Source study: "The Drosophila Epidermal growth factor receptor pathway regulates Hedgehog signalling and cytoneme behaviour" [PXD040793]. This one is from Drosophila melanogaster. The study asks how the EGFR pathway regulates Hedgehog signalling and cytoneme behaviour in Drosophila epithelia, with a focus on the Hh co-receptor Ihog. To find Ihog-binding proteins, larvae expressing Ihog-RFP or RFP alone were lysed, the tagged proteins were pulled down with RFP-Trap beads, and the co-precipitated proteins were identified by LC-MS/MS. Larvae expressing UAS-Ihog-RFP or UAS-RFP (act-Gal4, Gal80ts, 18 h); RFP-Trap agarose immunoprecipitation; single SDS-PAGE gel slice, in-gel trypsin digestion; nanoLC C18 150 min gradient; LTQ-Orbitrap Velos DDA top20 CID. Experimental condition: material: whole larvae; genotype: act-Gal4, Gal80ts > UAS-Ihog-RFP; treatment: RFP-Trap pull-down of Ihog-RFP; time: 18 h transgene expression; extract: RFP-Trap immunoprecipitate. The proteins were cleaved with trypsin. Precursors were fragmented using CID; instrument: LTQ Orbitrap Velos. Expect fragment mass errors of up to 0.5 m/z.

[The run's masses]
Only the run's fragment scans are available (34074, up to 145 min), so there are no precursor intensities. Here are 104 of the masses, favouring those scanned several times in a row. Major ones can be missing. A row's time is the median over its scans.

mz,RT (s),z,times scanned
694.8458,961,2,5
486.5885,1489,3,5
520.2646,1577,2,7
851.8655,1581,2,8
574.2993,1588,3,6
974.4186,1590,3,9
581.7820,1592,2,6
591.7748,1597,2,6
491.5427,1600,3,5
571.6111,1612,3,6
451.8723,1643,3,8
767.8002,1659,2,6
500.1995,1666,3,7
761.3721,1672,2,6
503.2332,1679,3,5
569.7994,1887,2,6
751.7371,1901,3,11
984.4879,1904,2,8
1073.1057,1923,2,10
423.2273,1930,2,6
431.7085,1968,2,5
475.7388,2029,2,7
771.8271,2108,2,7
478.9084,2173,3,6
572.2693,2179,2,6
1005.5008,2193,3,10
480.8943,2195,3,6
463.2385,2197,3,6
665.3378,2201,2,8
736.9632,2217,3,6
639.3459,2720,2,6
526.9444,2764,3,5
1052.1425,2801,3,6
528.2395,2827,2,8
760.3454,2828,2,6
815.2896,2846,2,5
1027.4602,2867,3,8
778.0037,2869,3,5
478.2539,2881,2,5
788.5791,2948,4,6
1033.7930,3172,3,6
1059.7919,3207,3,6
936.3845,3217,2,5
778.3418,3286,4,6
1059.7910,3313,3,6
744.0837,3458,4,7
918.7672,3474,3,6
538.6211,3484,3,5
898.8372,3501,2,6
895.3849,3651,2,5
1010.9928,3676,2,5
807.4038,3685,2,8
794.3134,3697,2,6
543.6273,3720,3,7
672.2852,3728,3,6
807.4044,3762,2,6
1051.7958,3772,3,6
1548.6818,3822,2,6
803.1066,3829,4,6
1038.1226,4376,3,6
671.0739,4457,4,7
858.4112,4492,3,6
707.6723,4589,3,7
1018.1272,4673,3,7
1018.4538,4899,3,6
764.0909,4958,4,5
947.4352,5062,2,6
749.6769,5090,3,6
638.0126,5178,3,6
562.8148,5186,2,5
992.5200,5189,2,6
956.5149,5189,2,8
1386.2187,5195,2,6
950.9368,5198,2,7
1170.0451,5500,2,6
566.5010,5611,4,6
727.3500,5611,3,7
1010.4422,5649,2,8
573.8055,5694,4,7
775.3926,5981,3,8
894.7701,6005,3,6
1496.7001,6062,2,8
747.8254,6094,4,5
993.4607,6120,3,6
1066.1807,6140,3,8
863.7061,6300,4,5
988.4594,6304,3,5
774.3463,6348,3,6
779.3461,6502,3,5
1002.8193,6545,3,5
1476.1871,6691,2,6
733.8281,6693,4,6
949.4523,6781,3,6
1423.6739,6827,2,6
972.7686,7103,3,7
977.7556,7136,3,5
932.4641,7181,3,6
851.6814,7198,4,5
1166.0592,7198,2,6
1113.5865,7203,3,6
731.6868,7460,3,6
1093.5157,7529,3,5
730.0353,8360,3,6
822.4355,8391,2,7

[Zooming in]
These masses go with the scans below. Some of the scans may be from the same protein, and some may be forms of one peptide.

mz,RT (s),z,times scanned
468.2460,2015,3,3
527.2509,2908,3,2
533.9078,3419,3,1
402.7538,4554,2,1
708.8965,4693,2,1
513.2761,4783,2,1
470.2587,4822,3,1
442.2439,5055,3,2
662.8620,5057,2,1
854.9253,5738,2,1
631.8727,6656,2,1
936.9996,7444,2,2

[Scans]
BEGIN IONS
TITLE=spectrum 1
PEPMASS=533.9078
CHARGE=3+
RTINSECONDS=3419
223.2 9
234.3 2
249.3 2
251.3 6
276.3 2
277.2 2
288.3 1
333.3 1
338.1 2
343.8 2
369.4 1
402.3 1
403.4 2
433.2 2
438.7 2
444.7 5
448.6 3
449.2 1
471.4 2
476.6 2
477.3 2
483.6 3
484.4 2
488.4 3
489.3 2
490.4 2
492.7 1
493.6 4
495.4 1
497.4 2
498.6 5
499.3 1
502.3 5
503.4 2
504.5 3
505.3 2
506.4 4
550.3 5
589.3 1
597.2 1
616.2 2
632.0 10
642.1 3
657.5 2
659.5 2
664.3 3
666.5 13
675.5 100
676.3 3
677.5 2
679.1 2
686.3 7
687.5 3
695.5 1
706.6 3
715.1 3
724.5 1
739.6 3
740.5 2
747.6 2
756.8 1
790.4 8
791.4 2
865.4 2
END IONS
Fragment assignments: 502.3 -> y4+; 686.3 -> y6+; 632.0 -> y10++; 675.5 -> y11++; 506.4 -> b8++; 666.5 -> y11-H2O++; 223.2 -> a2+; 503.4 -> y4+ 13C
Likeliest peptide: SYSYFHEPSPETR
Confidence in the match: 99%
Other contenders: none found

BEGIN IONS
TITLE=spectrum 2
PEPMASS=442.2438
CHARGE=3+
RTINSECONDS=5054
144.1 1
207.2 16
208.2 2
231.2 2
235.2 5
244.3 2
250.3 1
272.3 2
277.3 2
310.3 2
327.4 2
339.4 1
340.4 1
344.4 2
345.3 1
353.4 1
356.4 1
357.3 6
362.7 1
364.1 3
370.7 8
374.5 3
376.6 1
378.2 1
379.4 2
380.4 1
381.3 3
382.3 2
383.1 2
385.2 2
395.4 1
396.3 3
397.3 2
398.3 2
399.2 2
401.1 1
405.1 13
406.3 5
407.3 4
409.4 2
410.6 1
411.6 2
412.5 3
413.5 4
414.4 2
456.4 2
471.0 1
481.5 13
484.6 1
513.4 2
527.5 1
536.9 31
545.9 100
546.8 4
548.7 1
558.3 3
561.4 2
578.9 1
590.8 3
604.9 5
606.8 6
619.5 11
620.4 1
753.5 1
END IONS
Fragment assignments: 244.3 -> y2+; 357.3 -> y3+; 456.4 -> y4+; 374.5 -> y6++; 481.5 -> y8++; 545.9 -> y9++; 235.2 -> b2+; 536.9 -> y9-H2O++; 207.2 -> a2+; 619.5 -> y5+ or y10++
Likeliest peptide: SFEVDKYVLPK
Confidence in the match: 99%
Other contenders: none found

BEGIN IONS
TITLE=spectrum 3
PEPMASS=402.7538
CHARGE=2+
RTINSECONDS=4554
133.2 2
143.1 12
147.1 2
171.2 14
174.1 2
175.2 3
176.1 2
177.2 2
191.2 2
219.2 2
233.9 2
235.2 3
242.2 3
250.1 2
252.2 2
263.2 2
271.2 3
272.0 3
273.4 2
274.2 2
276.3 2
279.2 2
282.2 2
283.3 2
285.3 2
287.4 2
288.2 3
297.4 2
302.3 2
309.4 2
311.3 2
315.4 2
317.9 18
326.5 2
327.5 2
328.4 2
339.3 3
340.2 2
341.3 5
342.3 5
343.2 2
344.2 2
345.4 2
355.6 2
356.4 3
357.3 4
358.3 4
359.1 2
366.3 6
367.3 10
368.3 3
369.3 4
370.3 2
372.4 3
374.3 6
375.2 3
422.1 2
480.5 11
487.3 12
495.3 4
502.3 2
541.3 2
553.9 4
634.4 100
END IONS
Fragment assignments: 374.3 -> y3+; 487.3 -> y4+; 634.4 -> y5+; 367.3 -> y6++; 171.2 -> b2+; 242.2 -> y2-H2O+; 357.3 -> y3-NH3+; 143.1 -> a2+; 317.9 -> y5++ or b3+
Likeliest peptide: AVFINLK
Confidence in the match: 95%
Other contenders: none found

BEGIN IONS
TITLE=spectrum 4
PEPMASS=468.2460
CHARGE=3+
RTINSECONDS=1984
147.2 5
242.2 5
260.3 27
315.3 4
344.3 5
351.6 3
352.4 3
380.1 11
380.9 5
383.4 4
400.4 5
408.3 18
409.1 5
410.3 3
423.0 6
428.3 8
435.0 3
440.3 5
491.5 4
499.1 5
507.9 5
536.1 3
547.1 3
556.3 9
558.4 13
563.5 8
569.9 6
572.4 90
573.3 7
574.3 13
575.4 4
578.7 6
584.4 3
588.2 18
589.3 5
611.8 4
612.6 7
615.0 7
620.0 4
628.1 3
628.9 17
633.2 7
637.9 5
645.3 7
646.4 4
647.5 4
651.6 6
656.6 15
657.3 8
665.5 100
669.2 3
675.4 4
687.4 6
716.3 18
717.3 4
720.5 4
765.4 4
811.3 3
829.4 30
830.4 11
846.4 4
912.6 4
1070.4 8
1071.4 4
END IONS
Fragment assignments: 147.2 -> y1+; 260.3 -> y2+; 408.3 -> y7++; 912.6 -> y8+; 344.3 -> b4+; 588.2 -> b6+; 675.4 -> b7+; 572.4 -> b11++; 628.9 -> b12++; 242.2 -> y2-H2O+; 657.3 -> b7-H2O+; 563.5 -> b11-H2O++; 589.3 -> b6+ 13C
Likeliest peptide: NSAAFPSEEPIIK
Confidence in the match: 40%
Other contenders: TQKSEADSQIPAK (confidence 10%); anything else (confidence 50%)

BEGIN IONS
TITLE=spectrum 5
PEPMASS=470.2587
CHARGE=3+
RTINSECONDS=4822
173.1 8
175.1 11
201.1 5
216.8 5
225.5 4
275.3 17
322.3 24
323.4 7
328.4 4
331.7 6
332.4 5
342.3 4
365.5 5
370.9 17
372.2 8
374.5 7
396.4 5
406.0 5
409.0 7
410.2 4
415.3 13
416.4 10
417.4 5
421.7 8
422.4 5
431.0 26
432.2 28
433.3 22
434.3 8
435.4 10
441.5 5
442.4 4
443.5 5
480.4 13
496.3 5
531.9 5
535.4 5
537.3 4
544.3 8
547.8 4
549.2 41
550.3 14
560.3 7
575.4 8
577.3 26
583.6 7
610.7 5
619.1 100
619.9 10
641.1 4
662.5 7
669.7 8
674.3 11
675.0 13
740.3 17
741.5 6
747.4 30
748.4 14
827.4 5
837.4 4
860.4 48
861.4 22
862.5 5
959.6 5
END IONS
Fragment assignments: 175.1 -> y1+; 322.3 -> y2+; 549.2 -> y4+; 275.3 -> y4++; 662.5 -> y5+; 331.7 -> y5++; 537.3 -> y9++; 619.1 -> y10++; 669.7 -> y11++; 173.1 -> b2+; 747.4 -> b7+; 860.4 -> b8+; 431.0 -> b8++; 959.6 -> b9+; 480.4 -> b9++; 432.2 -> y3-H2O+; 421.7 -> b8-H2O++; 550.3 -> y4+ 13C; 748.4 -> b7+ 13C; 861.4 -> b8+ 13C
Likeliest peptide: ATYKPADLVQFR
Confidence in the match: 99%
Other contenders: none found

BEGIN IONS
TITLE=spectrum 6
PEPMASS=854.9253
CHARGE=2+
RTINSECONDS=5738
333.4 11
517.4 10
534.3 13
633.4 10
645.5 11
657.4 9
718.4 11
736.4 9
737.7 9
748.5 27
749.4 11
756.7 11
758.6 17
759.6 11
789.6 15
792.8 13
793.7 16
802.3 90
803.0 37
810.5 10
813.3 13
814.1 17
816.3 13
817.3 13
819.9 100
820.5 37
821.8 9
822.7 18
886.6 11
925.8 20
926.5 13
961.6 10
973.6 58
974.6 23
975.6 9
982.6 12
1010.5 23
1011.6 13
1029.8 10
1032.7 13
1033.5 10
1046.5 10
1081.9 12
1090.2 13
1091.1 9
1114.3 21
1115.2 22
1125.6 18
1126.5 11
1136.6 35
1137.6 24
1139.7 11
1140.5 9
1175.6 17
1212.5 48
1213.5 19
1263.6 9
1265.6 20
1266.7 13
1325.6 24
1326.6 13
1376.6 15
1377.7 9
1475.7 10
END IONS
Fragment assignments: 534.3 -> y5+; 633.4 -> y6+; 748.5 -> y7+; 1010.5 -> y9+; 1125.6 -> y10+; 1212.5 -> y11+; 1325.6 -> y12+; 961.6 -> b9+; 1175.6 -> b11+; 749.4 -> y7+ 13C; 1011.6 -> y9+ 13C; 1126.5 -> y10+ 13C; 1213.5 -> y11+ 13C; 1326.6 -> y12+ 13C
Likeliest peptide: GNVILSDYVDVSDGQK
Confidence in the match: 90%
Other contenders: none found

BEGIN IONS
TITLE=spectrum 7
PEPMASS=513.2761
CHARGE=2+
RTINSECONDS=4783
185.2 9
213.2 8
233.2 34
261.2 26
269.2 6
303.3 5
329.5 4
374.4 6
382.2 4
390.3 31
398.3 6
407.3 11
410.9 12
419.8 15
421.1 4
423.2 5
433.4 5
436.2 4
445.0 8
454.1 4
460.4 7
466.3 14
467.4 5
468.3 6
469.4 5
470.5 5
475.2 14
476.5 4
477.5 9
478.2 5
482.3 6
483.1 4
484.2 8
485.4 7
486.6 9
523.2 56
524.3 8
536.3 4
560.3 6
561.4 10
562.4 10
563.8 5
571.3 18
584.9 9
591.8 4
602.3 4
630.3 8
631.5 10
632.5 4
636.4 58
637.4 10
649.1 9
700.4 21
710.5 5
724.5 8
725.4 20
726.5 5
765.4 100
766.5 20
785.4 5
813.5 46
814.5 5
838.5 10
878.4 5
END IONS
Fragment assignments: 303.3 -> y2+; 466.3 -> y3+; 523.2 -> y4+; 636.4 -> y5+; 765.4 -> y6+; 878.4 -> y7+; 261.2 -> b2+; 390.3 -> b3+; 560.3 -> b5+; 233.2 -> a2+; 467.4 -> y3+ 13C; 524.3 -> y4+ 13C; 637.4 -> y5+ 13C; 766.5 -> y6+ 13C
Likeliest peptide: FLEIGYQR
Confidence in the match: 99%
Other contenders: none found

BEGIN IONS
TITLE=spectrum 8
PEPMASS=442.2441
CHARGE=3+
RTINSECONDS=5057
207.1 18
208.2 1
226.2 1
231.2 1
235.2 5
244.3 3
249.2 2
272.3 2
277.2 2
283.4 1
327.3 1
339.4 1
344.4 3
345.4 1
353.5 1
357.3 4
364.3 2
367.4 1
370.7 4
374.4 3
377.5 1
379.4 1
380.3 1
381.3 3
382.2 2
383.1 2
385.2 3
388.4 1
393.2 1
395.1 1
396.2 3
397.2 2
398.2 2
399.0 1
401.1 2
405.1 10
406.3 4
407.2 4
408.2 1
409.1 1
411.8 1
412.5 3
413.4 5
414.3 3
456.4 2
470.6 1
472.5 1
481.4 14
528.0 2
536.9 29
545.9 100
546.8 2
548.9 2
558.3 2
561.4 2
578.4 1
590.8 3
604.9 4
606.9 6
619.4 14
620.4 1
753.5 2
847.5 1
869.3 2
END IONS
The same precursor as scan 2 and at about the same time. Shared peaks include that scan's b2+, y2+, y3+, y4+, y6++, y8++ and y9++.
Fragment assignments: 244.3 -> y2+; 357.3 -> y3+; 456.4 -> y4+; 374.4 -> y6++; 481.4 -> y8++; 545.9 -> y9++; 235.2 -> b2+; 536.9 -> y9-H2O++; 207.1 -> a2+; 619.4 -> y5+ or y10++
Likeliest peptide: SFEVDKYVLPK
Confidence in the match: 99%
Other contenders: none found

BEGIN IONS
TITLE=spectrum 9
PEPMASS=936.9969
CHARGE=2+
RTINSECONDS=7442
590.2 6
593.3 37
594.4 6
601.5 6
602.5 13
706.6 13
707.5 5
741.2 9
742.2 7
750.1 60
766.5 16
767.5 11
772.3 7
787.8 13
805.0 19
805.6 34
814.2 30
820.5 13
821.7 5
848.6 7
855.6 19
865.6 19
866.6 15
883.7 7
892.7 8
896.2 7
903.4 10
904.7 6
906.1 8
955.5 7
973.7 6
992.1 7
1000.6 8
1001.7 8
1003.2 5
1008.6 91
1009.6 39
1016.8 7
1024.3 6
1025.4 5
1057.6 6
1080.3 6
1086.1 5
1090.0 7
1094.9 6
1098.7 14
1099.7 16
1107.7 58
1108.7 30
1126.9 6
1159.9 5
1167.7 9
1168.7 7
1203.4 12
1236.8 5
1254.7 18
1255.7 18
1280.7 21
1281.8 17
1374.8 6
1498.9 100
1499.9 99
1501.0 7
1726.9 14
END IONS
Fragment assignments: 593.3 -> y5+; 706.6 -> y6+; 820.5 -> y7+; 1008.6 -> y9+; 1107.7 -> y10+; 1254.7 -> y11+; 1498.9 -> y13+; 750.1 -> y13++; 814.2 -> y14++; 766.5 -> b6+; 865.6 -> b7+; 1167.7 -> b10+; 1280.7 -> b11+; 1726.9 -> b15+; 1236.8 -> y11-H2O+; 741.2 -> y13-H2O++; 805.0 -> y14-H2O++; 601.5 -> b5-H2O+; 602.5 -> b5-NH3+; 848.6 -> b7-NH3+; 594.4 -> y5+ 13C; 707.5 -> y6+ 13C; 821.7 -> y7+ 13C; 1009.6 -> y9+ 13C; 1108.7 -> y10+ 13C; 1168.7 -> b10+ 13C; 1255.7 -> y11+ 13C; 1281.8 -> b11+ 13C; 1499.9 -> y13+ 13C
Likeliest peptide: VFQPFFVSTNLPYSVK
Confidence in the match: 99%
Other contenders: none found

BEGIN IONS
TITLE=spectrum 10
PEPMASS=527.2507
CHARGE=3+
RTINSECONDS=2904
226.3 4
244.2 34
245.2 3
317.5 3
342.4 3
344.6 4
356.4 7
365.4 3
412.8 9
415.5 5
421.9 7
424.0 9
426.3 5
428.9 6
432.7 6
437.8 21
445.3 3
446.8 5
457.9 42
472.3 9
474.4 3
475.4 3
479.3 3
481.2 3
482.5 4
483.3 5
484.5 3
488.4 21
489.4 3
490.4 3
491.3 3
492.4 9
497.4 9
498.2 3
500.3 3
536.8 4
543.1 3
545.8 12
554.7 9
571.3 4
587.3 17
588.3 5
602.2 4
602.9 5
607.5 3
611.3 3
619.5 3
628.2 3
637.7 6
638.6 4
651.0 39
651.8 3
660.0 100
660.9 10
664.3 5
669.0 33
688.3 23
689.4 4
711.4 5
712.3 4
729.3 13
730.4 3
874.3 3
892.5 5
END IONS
Fragment assignments: 244.2 -> y2+; 472.3 -> y4+; 587.3 -> y5+; 688.3 -> y6+; 426.3 -> y7++; 500.3 -> b4+; 571.3 -> b5+; 628.2 -> b6+; 729.3 -> b7+; 892.5 -> b8+; 446.8 -> b8++; 497.4 -> b9++; 554.7 -> b10++; 669.0 -> b12++; 711.4 -> b7-H2O+; 874.3 -> b8-H2O+; 437.8 -> b8-H2O++; 488.4 -> b9-H2O++; 545.8 -> b10-H2O++; 660.0 -> b12-H2O++; 588.3 -> y5+ 13C; 689.4 -> y6+ 13C; 730.4 -> b7+ 13C
Likeliest peptide: SFHQAGTYTDIDPK
Confidence in the match: 99%
Other contenders: none found

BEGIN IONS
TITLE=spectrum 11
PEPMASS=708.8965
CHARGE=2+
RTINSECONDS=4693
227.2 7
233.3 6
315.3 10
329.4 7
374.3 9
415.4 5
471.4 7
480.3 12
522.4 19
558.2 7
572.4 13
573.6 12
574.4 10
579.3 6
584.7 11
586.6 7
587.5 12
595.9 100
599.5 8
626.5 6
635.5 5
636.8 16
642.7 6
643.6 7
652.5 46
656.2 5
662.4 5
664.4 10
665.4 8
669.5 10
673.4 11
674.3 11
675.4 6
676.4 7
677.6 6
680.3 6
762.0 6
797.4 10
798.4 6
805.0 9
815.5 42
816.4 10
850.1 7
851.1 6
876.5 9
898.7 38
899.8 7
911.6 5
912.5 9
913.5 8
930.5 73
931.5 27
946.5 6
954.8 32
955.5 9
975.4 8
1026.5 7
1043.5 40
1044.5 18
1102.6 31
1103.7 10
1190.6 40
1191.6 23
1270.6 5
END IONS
Fragment assignments: 315.3 -> y3+; 471.4 -> y4+; 572.4 -> y5+; 815.5 -> y7+; 930.5 -> y8+; 1043.5 -> y9+; 522.4 -> y9++; 1190.6 -> y10+; 595.9 -> y10++; 652.5 -> y11++; 227.2 -> b2+; 374.3 -> b3+; 946.5 -> b8+; 1102.6 -> b9+; 1270.6 -> b11+; 797.4 -> y7-H2O+; 912.5 -> y8-H2O+; 1026.5 -> y9-NH3+; 816.4 -> y7+ 13C; 931.5 -> y8+ 13C; 1044.5 -> y9+ 13C; 1103.7 -> b9+ 13C; 1191.6 -> y10+ 13C
Likeliest peptide: ILFLDENTRPAK
Confidence in the match: 99%
Other contenders: none found

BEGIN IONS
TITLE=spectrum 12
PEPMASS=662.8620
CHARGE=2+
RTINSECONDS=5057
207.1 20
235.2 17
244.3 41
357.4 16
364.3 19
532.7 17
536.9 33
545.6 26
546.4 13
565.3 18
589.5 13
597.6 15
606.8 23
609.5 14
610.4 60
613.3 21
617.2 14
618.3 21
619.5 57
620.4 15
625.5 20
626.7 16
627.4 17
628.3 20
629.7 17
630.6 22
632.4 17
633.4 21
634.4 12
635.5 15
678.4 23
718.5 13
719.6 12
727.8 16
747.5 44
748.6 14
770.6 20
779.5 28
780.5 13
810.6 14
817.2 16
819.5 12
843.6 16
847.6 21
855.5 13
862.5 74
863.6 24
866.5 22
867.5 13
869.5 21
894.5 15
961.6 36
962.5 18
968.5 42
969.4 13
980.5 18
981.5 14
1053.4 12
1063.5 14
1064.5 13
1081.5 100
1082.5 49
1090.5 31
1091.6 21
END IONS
Same neutral mass as scan 2, in a different charge state and at about the same time. Shared peaks include that scan's b2+, y2+ and y3+.
Fragment assignments: 244.3 -> y2+; 357.4 -> y3+; 619.5 -> y5+; 747.5 -> y6+; 862.5 -> y7+; 961.6 -> y8+; 1090.5 -> y9+; 235.2 -> b2+; 364.3 -> b3+; 869.5 -> b7+; 968.5 -> b8+; 1081.5 -> b9+; 1063.5 -> b9-H2O+; 207.1 -> a2+; 620.4 -> y5+ 13C; 748.6 -> y6+ 13C; 863.6 -> y7+ 13C; 962.5 -> y8+ 13C; 969.4 -> b8+ 13C; 1082.5 -> b9+ 13C; 1091.6 -> y9+ 13C
Likeliest peptide: SFEVDKYVLPK
Confidence in the match: 99%
Other contenders: none found

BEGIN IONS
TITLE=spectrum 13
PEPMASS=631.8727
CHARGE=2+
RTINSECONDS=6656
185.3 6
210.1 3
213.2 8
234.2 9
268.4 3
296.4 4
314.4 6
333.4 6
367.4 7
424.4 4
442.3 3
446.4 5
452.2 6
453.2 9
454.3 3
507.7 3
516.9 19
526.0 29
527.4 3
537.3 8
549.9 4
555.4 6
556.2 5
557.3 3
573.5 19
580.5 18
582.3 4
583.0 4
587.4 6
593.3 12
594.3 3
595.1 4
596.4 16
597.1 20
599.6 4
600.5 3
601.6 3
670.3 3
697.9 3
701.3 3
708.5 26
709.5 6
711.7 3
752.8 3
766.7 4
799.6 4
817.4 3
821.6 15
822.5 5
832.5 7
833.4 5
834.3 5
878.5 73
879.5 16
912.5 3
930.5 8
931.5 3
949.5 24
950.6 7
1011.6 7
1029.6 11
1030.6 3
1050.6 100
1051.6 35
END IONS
Fragment assignments: 234.2 -> y2+; 333.4 -> y3+; 446.4 -> y4+; 593.3 -> y5+; 708.5 -> y6+; 821.6 -> y7+; 878.5 -> y8+; 949.5 -> y9+; 1050.6 -> y10+; 526.0 -> y10++; 582.3 -> y11++; 213.2 -> b2+; 442.3 -> b5+; 555.4 -> b6+; 670.3 -> b7+; 817.4 -> b8+; 930.5 -> b9+; 1029.6 -> b10+; 516.9 -> y10-H2O++; 573.5 -> y11-H2O++; 537.3 -> b6-H2O+; 912.5 -> b9-H2O+; 1011.6 -> b10-H2O+; 185.3 -> a2+; 594.3 -> y5+ 13C; 709.5 -> y6+ 13C; 822.5 -> y7+ 13C; 879.5 -> y8+ 13C; 950.6 -> y9+ 13C; 1030.6 -> b10+ 13C; 1051.6 -> y10+ 13C
Likeliest peptide: VITAGLDFLVSK
Confidence in the match: 99%
Other contenders: none found

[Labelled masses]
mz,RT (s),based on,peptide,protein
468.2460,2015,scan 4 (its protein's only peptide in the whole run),NSAAFPSEEPIIK (only a guess),"HDC03899 (Q6IH06), if the peptide is right (rests on one peptide)"
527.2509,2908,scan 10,SFHQAGTYTDIDPK,TepII
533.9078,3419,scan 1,SYSYFHEPSPETR,TepII
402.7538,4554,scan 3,AVFINLK,TepII
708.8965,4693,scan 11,ILFLDENTRPAK,TepII
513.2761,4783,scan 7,FLEIGYQR,TepII
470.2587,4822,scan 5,ATYKPADLVQFR,TepII
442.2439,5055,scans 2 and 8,SFEVDKYVLPK,TepII
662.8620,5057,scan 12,SFEVDKYVLPK,TepII
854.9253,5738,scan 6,GNVILSDYVDVSDGQK,TepII
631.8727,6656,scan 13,VITAGLDFLVSK,TepII
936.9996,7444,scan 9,VFQPFFVSTNLPYSVK,TepII

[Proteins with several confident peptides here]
- Scans 1, 2, 3, 5, 6, 7, 8, 9, 10, 11, 12 and 13: 10 peptides of CD109 antigen (TepII, A0ZWR6). These scans cover residues 102-125, 185-195, 354-366, 458-473, 721-736, 846-852, 937-944 and 976-1001 of its 1399 residues.